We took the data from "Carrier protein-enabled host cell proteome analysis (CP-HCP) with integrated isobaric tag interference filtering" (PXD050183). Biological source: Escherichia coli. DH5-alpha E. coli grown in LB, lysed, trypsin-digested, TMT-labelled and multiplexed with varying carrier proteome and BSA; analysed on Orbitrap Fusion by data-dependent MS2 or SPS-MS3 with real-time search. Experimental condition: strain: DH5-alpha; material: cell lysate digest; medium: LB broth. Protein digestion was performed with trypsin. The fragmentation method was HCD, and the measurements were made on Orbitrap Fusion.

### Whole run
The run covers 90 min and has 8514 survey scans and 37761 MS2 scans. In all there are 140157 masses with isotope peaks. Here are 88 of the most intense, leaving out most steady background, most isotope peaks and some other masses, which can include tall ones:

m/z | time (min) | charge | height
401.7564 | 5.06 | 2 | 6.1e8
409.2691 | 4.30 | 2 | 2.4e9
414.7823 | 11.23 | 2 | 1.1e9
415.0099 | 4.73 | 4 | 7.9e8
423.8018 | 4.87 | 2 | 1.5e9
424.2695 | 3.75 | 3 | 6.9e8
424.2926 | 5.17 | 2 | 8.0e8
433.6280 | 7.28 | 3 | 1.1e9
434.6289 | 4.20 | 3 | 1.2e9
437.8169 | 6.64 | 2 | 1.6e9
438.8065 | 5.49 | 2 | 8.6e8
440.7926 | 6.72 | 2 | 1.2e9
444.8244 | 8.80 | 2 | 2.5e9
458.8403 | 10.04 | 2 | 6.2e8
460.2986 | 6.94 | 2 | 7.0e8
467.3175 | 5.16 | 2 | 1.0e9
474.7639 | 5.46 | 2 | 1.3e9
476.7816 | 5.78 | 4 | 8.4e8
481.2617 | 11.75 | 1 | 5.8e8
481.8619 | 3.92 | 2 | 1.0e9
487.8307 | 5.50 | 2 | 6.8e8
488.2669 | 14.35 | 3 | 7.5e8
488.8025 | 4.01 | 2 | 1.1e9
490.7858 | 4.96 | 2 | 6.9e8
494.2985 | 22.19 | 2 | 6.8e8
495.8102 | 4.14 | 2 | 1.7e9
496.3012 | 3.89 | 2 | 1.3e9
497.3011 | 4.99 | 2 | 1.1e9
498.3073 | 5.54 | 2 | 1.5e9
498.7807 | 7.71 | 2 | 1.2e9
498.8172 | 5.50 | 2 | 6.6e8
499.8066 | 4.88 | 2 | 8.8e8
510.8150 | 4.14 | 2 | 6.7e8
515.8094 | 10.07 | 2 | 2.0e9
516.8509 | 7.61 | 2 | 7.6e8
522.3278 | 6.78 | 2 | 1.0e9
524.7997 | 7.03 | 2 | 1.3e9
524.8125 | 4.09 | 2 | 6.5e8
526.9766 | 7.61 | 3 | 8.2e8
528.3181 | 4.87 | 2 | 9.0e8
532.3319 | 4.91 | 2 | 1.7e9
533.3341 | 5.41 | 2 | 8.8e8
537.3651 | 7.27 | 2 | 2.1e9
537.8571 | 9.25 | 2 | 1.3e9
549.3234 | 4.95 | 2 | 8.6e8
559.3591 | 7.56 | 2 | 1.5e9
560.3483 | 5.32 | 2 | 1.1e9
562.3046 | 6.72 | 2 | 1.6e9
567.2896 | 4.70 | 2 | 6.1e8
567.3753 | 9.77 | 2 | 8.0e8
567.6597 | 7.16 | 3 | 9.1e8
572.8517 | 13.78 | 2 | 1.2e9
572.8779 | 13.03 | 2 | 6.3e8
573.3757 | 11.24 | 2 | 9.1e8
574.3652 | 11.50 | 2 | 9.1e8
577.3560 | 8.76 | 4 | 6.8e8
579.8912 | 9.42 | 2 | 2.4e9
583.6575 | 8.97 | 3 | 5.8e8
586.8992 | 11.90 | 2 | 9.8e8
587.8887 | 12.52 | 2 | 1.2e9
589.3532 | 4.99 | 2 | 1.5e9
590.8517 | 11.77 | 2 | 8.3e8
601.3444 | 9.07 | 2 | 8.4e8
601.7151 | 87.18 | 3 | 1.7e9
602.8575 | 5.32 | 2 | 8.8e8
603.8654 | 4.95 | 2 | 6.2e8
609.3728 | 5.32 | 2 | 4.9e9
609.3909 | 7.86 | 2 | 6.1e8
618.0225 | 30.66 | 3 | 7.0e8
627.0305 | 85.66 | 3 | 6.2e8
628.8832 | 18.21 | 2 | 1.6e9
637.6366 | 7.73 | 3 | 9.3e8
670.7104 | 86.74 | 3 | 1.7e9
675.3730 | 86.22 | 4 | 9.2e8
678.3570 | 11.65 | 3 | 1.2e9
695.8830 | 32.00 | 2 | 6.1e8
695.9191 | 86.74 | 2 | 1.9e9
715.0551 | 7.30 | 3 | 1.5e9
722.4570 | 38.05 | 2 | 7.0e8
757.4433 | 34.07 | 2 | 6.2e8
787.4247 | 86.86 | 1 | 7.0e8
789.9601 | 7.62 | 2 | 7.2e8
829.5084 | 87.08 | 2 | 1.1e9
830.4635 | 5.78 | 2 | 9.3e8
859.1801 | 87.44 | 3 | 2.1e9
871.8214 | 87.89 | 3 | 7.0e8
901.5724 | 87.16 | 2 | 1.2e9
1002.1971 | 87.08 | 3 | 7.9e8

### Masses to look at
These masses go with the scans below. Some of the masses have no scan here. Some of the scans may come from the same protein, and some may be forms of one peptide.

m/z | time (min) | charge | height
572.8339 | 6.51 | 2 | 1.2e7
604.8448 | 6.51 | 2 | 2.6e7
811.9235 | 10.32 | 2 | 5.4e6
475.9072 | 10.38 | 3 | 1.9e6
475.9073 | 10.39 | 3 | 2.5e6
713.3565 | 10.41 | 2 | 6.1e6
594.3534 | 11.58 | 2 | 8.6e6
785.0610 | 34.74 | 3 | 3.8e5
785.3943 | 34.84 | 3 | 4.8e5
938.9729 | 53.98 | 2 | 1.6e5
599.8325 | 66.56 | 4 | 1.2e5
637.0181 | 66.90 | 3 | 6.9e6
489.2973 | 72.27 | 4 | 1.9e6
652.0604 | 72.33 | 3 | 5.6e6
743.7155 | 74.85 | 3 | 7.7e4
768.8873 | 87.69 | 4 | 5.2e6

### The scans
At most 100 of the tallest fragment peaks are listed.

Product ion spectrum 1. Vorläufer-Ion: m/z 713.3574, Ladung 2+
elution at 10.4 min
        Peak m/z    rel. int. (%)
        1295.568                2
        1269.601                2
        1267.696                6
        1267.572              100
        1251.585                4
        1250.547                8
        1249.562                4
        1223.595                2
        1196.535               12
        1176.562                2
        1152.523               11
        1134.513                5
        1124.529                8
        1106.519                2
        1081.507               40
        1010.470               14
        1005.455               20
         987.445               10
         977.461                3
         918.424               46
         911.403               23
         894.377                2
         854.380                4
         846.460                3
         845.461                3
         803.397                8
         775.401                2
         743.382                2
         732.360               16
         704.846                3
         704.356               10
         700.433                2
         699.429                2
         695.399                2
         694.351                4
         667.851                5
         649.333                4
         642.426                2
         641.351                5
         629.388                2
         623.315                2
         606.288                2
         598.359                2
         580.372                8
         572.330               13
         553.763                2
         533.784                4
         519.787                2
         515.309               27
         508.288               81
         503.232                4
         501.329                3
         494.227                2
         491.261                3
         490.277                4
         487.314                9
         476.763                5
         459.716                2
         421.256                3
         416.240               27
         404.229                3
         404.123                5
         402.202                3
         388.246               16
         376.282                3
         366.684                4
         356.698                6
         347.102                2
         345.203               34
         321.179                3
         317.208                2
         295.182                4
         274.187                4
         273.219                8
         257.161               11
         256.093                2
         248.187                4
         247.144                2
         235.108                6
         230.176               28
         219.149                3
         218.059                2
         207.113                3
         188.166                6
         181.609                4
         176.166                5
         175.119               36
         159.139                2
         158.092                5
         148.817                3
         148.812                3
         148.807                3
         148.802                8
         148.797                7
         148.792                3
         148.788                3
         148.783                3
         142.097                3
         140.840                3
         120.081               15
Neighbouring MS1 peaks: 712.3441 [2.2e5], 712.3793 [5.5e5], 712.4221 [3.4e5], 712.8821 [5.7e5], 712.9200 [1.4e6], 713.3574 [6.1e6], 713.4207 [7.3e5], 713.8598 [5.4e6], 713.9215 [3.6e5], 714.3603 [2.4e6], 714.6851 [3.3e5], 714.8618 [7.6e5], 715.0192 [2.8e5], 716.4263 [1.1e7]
Sequences that fit: {"(+229.16)-DAVGC(+57.02)ADSFVR": "secure, 99%"}
Source protein: Uncharacterized protein YgaM (ygaM, P0ADQ9)
Annotation:
* 120.08 = imm F
* 158.09 = y1-NH3
* 175.12 = y1
* 207.11 = int SF-CO
* 218.06 = int GC(+57.02)
* 219.15 = int FV-CO
* 235.11 = int SF
* 247.14 = int FV
* 257.16 = y2-NH3
* 274.19 = y2
* 345.20 = b1
* 347.10 = int C(+57.02)AD
* 388.25 = a2
* 404.12 = int GC(+57.02)AD
* 404.23 = y3-NH3
* 416.24 = b2
* 421.26 = y3
* 487.31 = a3
* 490.28 = y4-H2O
* 491.26 = y4-NH3
* 508.29 = y4
* 515.31 = b3
* 572.33 = b4
* 606.29 = y5-NH3
* 623.32 = y5
* 694.35 = y6
* 704.36 = prec-H2O²⁺
* 704.85 = prec-NH3²⁺
* 732.36 = b5
* 775.40 = a6
* 803.40 = b6
* 854.38 = y7
* 894.38 = y8-NH3
* 911.40 = y8
* 918.42 = b7
* 977.46 = a8
* 987.45 = b8-H2O
* 1005.46 = b8
* 1010.47 = y9
* 1081.51 = y10
* 1124.53 = a9
* 1134.51 = b9-H2O
* 1152.52 = b9
* 1223.60 = a10
* 1251.59 = b10

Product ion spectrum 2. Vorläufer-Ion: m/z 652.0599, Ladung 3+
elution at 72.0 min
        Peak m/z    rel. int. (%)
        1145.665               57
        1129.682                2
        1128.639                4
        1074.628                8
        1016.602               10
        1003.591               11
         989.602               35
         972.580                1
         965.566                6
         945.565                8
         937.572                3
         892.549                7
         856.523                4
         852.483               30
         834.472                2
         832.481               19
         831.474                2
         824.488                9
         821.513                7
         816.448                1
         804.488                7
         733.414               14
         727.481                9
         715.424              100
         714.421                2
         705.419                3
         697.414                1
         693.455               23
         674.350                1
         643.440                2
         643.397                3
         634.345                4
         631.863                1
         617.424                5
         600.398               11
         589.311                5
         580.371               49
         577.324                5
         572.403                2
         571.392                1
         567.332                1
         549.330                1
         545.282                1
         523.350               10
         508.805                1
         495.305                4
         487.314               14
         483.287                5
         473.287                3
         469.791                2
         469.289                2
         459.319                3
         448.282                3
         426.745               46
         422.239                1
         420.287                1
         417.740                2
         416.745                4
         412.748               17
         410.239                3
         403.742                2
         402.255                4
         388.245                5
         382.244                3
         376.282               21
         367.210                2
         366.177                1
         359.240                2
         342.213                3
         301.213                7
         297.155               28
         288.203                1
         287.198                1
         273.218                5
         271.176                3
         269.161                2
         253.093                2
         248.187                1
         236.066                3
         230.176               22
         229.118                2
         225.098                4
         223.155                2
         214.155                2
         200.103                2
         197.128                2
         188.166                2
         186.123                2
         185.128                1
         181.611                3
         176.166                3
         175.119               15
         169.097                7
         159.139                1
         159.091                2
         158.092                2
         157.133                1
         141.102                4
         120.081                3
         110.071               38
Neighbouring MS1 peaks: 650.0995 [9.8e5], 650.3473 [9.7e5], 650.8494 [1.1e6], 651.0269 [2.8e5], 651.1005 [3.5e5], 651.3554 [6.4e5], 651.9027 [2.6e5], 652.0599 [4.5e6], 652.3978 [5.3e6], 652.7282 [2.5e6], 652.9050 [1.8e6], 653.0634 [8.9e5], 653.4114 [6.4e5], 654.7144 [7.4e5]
Sequences that fit: {"(+229.16)-GTVIDHIPAQIGFK(+229.16)": "secure, 99%"}
Source protein: Aspartate carbamoyltransferase regulatory chain (pyrI, P0A7F5)
Annotation:
* 110.07 = imm H
* 120.08 = imm F
* 141.10 = int PA-CO
* 169.10 = int PA
* 200.10 = int AQ
* 225.10 = int DH-CO
* 229.12 = int ID
* 253.09 = int DH
* 287.20 = b1
* 297.16 = int PAQ
* 366.18 = int IDH
* 376.28 = y1
* 388.25 = b2
* 410.24 = int IPAQ
* 417.74 = b6-H2O²⁺
* 426.75 = b6²⁺
* 459.32 = a3
* 483.29 = b7²⁺
* 487.31 = b3
* 495.31 = y7²⁺
* 523.35 = y2
* 567.33 = b9²⁺
* 572.40 = a4
* 580.37 = y3
* 600.40 = b4
* 693.46 = y4
* 697.41 = b5-H2O
* 715.42 = b5
* 804.49 = y5-NH3
* 821.51 = y5
* 824.49 = a6
* 834.47 = b6-H2O
* 852.48 = b6
* 892.55 = y6
* 937.57 = a7
* 965.57 = b7
* 972.58 = y7-NH3
* 989.60 = y7

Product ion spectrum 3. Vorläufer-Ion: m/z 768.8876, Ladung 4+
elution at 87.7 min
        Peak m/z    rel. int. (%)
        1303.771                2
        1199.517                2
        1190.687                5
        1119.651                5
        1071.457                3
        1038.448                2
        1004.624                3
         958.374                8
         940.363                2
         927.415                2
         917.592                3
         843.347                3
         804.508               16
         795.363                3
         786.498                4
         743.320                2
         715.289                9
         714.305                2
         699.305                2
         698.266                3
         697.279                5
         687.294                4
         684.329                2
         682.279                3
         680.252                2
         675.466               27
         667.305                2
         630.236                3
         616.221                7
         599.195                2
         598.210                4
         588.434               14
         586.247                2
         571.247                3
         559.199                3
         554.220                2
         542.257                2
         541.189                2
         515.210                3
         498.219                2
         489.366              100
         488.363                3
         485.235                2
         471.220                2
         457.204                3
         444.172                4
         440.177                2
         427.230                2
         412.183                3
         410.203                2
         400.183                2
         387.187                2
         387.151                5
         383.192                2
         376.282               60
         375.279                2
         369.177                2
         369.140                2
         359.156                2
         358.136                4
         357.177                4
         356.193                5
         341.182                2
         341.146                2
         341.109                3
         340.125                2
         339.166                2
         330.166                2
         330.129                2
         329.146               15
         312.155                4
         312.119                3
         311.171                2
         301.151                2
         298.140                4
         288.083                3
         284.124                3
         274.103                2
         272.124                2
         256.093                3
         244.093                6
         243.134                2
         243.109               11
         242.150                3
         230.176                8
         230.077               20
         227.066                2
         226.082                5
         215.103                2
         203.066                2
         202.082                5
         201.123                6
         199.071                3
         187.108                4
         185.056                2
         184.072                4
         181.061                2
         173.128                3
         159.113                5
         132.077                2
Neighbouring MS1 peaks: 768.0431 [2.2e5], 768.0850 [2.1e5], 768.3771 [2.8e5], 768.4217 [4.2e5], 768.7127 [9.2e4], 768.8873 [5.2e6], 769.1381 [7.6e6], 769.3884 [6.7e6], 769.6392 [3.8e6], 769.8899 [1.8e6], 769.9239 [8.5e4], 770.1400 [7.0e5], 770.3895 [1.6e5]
Sequences that fit: {"NDVDDGVQDIQNDVNQLADSLESVLK(+229.16)": "secure, 99%"}
Source protein: Uncharacterized protein YgaM (ygaM, P0ADQ9)
Annotation:
* 159.11 = int SV-CO
* 173.13 = int SL-CO
* 185.06 = int DS-H2O
* 187.11 = int SV
* 201.12 = int SL
* 202.08 = a2
* 203.07 = int DS
* 215.10 = int DV
* 230.08 = b2
* 242.15 = int IQ
* 243.11 = int QN
* 243.13 = int LE
* 244.09 = int QD
* 256.09 = int ADS-H2O
* 272.12 = int DGV
* 274.10 = int ADS
* 288.08 = int DDG
* 301.15 = a3
* 312.12 = b3-NH3
* 312.16 = int SLE-H2O
* 329.15 = b3
* 330.13 = int DVD
* 330.17 = int SLE
* 356.19 = int IQN
* 357.18 = int QDI
* 358.14 = int QND
* 376.28 = y1
* 387.15 = int VDDG
* 387.19 = int LADS
* 400.18 = int DGVQ
* 427.23 = int NQLA
* 444.17 = b4
* 457.20 = int QNDV
* 471.22 = int DIQN
* 485.24 = int QDIQ
* 489.37 = y2
* 541.19 = b5-H2O
* 559.20 = b5
* 588.43 = y3
* 598.21 = b6-H2O
* 599.20 = b6-NH3
* 616.22 = b6
* 675.47 = y4
* 687.29 = a7
* 697.28 = b7-H2O
* 698.27 = b7-NH3
* 715.29 = b7
* 786.50 = y5-H2O
* 804.51 = y5
* 843.35 = b8
* 917.59 = y6
* 940.36 = b9-H2O
* 958.37 = b9
* 1004.62 = y7
* 1071.46 = b10
* 1119.65 = y8
* 1190.69 = y9
* 1199.52 = b11
* 1303.77 = y10

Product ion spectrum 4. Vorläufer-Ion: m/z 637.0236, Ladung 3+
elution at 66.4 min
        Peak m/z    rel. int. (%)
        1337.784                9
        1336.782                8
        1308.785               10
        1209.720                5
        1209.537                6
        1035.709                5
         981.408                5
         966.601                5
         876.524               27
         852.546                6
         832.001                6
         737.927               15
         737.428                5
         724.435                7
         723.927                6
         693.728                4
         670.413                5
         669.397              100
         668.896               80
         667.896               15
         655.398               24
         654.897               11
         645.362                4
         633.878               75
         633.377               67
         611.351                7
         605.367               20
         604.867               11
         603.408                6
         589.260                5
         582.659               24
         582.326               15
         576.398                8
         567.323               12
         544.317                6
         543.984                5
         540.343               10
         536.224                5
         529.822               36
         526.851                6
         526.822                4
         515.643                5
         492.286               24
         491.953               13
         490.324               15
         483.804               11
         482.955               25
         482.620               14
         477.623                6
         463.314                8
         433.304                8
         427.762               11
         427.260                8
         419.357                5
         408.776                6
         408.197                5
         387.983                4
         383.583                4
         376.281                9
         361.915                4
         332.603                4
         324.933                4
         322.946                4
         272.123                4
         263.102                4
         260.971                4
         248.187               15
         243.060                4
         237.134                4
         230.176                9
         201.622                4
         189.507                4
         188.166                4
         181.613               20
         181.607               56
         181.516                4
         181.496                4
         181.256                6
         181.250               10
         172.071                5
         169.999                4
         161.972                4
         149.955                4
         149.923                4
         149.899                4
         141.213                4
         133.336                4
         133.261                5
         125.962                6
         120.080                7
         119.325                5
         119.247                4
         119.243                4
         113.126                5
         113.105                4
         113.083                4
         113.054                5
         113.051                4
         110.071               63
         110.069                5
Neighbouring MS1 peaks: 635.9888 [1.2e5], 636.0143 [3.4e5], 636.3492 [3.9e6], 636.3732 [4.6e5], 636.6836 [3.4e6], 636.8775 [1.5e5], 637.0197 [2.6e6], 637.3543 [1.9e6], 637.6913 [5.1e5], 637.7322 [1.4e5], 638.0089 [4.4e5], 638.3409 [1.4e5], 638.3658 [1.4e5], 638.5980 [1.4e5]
Sequences that fit: no confident match

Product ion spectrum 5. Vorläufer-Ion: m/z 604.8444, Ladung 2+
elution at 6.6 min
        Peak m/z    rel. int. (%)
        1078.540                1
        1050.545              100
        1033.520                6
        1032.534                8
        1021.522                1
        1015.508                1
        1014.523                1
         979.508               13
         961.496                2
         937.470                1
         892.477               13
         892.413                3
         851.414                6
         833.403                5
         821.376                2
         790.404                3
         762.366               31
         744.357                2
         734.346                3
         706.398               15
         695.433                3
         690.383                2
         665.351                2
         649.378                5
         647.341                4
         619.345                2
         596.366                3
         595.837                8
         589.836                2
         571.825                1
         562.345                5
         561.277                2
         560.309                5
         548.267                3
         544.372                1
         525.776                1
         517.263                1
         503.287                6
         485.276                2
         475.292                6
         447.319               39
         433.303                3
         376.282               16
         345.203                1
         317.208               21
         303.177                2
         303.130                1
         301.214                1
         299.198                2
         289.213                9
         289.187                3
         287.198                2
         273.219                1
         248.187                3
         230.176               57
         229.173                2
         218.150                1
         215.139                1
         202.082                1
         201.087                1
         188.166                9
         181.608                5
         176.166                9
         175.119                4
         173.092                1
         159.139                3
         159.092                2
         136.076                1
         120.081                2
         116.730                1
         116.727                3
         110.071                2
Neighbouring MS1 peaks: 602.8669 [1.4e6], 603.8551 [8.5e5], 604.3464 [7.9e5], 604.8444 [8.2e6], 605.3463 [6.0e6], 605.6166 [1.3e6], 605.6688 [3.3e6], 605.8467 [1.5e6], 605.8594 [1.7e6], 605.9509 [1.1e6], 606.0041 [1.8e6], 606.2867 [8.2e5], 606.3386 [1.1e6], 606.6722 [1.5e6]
Sequences that fit: {"(+229.16)-SWGSDAK(+229.16)": "secure, 99%"}
Source protein: Uncharacterized protein YgaM (ygaM, P0ADQ9)
Annotation:
* 159.09 = imm W
* 289.21 = a1
* 317.21 = b1
* 376.28 = y1
* 447.32 = y2
* 475.29 = a2
* 485.28 = b2-H2O
* 503.29 = b2
* 560.31 = b3
* 562.35 = y3
* 595.84 = prec-H2O²⁺
* 619.35 = a4
* 647.34 = b4
* 649.38 = y4
* 706.40 = y5
* 744.36 = b5-H2O
* 762.37 = b5
* 833.40 = b6
* 892.48 = y6

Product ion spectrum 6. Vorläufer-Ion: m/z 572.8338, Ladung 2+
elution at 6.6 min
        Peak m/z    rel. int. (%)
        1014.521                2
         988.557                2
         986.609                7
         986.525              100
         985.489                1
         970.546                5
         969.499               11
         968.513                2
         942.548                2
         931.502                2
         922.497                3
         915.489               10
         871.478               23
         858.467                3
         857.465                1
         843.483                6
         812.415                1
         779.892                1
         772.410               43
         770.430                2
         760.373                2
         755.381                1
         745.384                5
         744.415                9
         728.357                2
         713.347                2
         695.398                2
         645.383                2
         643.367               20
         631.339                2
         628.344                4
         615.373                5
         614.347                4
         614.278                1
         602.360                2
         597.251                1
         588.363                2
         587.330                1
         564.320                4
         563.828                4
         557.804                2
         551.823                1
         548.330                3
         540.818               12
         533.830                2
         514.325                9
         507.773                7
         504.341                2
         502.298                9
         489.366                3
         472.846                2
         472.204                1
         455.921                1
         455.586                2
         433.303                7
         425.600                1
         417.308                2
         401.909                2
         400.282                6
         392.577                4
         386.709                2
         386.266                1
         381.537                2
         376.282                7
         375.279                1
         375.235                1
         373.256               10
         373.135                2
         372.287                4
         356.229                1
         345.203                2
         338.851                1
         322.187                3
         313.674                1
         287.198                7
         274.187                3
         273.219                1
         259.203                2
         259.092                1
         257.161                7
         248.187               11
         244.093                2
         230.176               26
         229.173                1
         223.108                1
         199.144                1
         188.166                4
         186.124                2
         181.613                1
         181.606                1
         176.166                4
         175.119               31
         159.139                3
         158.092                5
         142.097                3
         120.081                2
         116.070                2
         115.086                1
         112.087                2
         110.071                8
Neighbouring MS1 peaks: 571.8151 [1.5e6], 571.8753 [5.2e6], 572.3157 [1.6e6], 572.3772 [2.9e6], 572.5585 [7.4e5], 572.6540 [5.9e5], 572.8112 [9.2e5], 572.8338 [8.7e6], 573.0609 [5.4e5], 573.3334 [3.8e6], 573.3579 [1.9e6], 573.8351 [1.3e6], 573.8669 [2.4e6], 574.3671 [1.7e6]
Sequences that fit: {"(+229.16)-GINEEVVR": "secure, 99%"}
Source protein: Iron-sulfur cluster assembly protein SufB (sufB, P77522)
Annotation:
* 112.09 = imm R-NH3
* 158.09 = y1-NH3
* 175.12 = y1
* 257.16 = y2-NH3
* 274.19 = y2
* 356.23 = y3-NH3
* 372.29 = a2
* 373.14 = int NEE
* 373.26 = y3
* 400.28 = b2
* 472.20 = int NEEV
* 502.30 = y4
* 514.33 = b3
* 563.83 = prec-H2O²⁺
* 564.32 = prec-NH3²⁺
* 631.34 = y5
* 643.37 = b4
* 728.36 = y6-NH3
* 745.38 = y6
* 755.38 = b5-NH3
* 772.41 = b5
* 843.48 = a6
* 858.47 = y7
* 871.48 = b6
* 942.55 = a7
* 970.55 = b7

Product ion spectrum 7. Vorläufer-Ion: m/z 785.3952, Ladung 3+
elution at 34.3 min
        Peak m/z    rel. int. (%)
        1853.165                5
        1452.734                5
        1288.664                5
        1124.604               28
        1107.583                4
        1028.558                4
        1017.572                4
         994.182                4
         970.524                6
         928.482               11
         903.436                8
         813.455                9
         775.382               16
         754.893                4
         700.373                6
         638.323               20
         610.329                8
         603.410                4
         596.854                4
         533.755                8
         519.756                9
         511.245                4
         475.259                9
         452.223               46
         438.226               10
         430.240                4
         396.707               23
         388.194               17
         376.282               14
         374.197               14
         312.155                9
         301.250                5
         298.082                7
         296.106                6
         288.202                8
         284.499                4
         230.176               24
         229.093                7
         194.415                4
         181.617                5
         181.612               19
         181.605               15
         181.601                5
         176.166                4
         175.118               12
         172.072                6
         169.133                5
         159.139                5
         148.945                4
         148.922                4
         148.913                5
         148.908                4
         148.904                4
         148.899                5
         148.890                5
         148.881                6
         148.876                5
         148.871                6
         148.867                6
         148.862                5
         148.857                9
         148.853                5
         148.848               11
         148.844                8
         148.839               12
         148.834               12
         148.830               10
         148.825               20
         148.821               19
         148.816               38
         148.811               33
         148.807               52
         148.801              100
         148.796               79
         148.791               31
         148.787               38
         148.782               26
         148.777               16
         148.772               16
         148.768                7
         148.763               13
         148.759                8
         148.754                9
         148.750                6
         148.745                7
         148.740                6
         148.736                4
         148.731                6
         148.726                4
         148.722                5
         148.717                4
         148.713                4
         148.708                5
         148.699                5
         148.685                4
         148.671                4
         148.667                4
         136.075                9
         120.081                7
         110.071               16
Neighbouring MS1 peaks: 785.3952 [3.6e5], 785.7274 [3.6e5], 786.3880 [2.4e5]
Sequences that fit: {"(+229.16)-MNYHQYYPVDIVNGPGTR picked at isotope +1": "secure, 99%"}
Source protein: Anaerobic ribonucleoside-triphosphate reductase-activating protein (nrdG, P0A9N9)
Annotation:
* 110.07 = imm H
* 136.08 = imm Y
* 175.12 = y1
* 388.19 = b4²⁺
* 430.24 = y4
* 452.22 = b5²⁺
* 475.26 = b2
* 533.76 = b6²⁺
* 610.33 = a3
* 638.32 = b3
* 700.37 = y7
* 775.38 = b4
* 813.46 = y8
* 903.44 = b5
* 928.48 = y9
* 1107.58 = y11-NH3
* 1124.60 = y11

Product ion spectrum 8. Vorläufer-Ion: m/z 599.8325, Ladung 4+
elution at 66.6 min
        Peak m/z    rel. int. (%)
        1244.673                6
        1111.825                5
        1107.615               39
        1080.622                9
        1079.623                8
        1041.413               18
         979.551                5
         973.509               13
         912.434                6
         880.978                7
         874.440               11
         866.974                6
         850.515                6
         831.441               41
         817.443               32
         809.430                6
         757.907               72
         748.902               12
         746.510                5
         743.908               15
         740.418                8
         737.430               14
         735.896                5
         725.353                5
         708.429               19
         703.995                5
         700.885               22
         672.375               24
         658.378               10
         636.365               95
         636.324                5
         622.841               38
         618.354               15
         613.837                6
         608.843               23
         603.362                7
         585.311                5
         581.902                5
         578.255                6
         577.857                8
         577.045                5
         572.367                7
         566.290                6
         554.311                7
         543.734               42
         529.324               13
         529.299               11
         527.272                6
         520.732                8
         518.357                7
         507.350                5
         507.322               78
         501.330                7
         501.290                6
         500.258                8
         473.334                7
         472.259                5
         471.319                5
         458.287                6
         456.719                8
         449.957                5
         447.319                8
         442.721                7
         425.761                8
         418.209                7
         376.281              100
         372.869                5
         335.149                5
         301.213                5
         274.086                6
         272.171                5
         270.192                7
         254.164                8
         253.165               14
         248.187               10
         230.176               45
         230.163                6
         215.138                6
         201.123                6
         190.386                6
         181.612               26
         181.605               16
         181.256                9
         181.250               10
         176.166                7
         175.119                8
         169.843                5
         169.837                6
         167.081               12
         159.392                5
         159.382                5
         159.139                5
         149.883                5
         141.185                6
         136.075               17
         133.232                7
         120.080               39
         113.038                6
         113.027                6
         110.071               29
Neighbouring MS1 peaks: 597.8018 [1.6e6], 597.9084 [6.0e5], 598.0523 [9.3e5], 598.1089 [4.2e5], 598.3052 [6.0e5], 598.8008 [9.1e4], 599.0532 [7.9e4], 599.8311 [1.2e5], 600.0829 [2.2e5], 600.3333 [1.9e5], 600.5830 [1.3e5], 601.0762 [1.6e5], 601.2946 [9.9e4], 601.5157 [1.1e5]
Sequences that fit: {"LRPGAELLEGAHVGNFVEMK(+229.16)": "secure, 99%"}
Source protein: Bifunctional protein GlmU (glmU, P0ACC8)
Annotation:
* 110.07 = imm H
* 120.08 = imm F
* 175.12 = b3-H2O²⁺
* 253.17 = b2-NH3
* 254.16 = y2²⁺
* 270.19 = b2
* 418.21 = int VGNF
* 425.76 = b8²⁺
* 554.31 = b11²⁺
* 613.84 = b12-H2O²⁺
* 618.35 = y3-H2O
* 622.84 = b12²⁺
* 636.37 = y3
* 672.38 = b13²⁺
* 700.89 = b14²⁺
* 737.43 = b7
* 748.90 = b15-H2O²⁺
* 757.91 = b15²⁺
* 831.44 = b16²⁺
* 850.52 = b8
* 880.98 = b17²⁺
* 979.55 = b9
* 1079.62 = a11
* 1080.62 = a11 isotope
* 1107.62 = b11
* 1244.67 = b12

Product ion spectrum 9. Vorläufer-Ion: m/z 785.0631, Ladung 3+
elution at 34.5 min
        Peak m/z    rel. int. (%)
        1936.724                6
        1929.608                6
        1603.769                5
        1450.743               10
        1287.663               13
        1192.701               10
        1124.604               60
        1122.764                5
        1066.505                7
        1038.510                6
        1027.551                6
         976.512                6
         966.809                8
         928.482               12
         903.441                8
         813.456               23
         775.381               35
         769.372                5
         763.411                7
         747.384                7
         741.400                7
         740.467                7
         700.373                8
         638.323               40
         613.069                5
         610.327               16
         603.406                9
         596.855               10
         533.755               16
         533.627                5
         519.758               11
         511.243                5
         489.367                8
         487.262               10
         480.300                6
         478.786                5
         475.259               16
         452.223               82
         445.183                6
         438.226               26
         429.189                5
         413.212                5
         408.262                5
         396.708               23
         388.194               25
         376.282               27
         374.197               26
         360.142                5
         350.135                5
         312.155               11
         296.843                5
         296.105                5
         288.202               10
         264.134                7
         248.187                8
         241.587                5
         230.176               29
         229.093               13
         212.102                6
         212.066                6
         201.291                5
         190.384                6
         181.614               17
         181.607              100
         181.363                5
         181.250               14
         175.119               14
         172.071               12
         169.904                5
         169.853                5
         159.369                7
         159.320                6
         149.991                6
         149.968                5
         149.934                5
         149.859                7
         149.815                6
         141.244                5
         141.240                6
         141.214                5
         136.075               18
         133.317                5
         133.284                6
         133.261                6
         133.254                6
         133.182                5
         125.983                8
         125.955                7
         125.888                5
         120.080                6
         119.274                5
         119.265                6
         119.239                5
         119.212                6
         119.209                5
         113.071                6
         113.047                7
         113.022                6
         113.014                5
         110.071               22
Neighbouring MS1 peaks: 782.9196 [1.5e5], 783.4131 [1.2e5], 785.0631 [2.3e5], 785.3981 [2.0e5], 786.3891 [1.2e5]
Sequences that fit: {"(+229.16)-MNYHQYYPVDIVNGPGTR": "secure, 99%"}
Source protein: Anaerobic ribonucleoside-triphosphate reductase-activating protein (nrdG, P0A9N9)
Annotation:
* 110.07 = imm H
* 136.08 = imm Y
* 175.12 = y1
* 212.10 = int GPG
* 312.16 = int PVD
* 388.19 = b4²⁺
* 413.21 = y4-NH3
* 429.19 = int YHQ
* 452.22 = b5²⁺
* 475.26 = b2
* 487.26 = y5
* 533.76 = b6²⁺
* 610.33 = a3
* 638.32 = b3
* 700.37 = y7
* 747.38 = a4
* 775.38 = b4
* 813.46 = y8
* 903.44 = b5
* 928.48 = y9
* 1027.55 = y10
* 1038.51 = a6
* 1066.51 = b6
* 1124.60 = y11
* 1287.66 = y12
* 1450.74 = y13

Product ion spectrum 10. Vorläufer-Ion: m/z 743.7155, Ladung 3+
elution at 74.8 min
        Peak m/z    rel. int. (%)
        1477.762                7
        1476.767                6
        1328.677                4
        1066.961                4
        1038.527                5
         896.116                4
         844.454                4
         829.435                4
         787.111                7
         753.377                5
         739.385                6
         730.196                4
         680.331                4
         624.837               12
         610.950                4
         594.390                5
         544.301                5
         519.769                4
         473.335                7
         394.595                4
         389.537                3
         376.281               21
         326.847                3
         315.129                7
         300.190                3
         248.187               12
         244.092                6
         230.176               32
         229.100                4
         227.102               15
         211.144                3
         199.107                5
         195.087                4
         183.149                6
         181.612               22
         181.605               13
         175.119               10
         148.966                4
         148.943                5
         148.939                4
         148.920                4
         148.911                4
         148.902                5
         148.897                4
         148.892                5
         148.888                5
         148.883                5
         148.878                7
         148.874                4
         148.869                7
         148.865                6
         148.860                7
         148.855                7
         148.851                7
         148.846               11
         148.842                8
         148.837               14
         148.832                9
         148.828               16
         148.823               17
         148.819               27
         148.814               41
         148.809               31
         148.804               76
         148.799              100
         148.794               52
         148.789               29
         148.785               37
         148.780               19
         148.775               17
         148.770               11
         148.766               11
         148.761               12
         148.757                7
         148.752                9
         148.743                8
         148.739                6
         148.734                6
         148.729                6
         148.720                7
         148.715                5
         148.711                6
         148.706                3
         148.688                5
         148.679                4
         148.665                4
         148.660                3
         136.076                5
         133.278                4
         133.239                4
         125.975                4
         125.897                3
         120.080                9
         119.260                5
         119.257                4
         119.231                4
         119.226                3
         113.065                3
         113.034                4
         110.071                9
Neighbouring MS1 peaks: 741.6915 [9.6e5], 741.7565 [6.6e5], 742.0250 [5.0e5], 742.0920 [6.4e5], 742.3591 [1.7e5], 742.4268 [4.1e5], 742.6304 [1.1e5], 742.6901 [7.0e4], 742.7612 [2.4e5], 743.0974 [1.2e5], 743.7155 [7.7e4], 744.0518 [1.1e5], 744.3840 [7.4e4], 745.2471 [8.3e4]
Sequences that fit: not identified

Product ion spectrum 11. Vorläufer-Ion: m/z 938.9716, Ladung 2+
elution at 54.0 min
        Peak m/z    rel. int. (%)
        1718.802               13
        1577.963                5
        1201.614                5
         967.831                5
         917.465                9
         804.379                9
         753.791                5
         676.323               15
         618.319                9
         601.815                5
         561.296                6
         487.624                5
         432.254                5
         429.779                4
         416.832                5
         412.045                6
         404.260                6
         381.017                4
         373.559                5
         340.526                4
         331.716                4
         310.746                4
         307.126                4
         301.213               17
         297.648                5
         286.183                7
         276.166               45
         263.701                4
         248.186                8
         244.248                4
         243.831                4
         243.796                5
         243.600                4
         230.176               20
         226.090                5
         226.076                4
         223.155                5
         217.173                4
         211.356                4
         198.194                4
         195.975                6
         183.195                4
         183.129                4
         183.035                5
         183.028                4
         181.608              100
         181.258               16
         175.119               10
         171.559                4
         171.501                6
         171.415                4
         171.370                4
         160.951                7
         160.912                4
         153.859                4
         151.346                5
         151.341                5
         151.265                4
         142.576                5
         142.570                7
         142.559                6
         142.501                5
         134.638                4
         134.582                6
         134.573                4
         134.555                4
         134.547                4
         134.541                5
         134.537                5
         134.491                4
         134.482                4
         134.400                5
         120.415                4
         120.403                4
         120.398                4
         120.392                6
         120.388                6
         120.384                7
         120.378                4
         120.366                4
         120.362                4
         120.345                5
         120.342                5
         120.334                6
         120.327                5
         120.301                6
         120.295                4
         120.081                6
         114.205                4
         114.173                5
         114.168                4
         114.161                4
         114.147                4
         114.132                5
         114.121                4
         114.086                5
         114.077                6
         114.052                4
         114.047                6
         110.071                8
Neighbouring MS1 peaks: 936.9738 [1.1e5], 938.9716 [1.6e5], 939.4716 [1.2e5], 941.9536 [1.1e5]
Sequences that fit: {"(+229.16)-AMEDQIINDLNDTR": "secure, 99%"}
Source protein: Anaerobic ribonucleoside-triphosphate reductase-activating protein (nrdG, P0A9N9)
Annotation:
* 175.12 = y1
* 276.17 = y2
* 301.21 = b1
* 404.26 = a2
* 432.25 = b2
* 561.30 = b3
* 618.32 = y5
* 676.32 = b4
* 804.38 = b5
* 917.47 = b6
* 1201.61 = y10

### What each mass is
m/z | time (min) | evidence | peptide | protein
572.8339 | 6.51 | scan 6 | (+229.16)-GINEEVVR | sufB
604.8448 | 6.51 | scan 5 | (+229.16)-SWGSDAK(+229.16) | ygaM
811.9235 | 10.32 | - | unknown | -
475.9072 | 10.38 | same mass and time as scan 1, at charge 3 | (+229.16)-DAVGC(+57.02)ADSFVR | ygaM
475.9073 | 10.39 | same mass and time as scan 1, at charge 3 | (+229.16)-DAVGC(+57.02)ADSFVR | ygaM
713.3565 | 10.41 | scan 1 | (+229.16)-DAVGC(+57.02)ADSFVR | ygaM
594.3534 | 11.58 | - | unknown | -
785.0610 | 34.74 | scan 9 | (+229.16)-MNYHQYYPVDIVNGPGTR | nrdG
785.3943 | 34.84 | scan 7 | (+229.16)-MNYHQYYPVDIVNGPGTR picked at isotope +1 | nrdG
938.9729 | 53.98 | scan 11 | (+229.16)-AMEDQIINDLNDTR | nrdG
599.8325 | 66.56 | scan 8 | LRPGAELLEGAHVGNFVEMK(+229.16) | glmU
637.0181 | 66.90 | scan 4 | unknown | -
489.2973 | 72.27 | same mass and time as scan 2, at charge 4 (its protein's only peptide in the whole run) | (+229.16)-GTVIDHIPAQIGFK(+229.16) | pyrI (rests on one peptide)
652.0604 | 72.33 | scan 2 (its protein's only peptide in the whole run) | (+229.16)-GTVIDHIPAQIGFK(+229.16) | pyrI (rests on one peptide)
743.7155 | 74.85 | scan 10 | unknown | -
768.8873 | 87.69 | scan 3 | NDVDDGVQDIQNDVNQLADSLESVLK(+229.16) | ygaM

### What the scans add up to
- Scans 1, 3 and 5: 3 peptides of Uncharacterized protein YgaM (ygaM, P0ADQ9). These scans cover residues 8-40 and 73-83 of its 109 residues.
- Scans 7, 9 and 11: 2 peptides of Anaerobic ribonucleoside-triphosphate reductase-activating protein (nrdG, P0A9N9). These scans cover residues 1-18 and 50-63 of its 154 residues.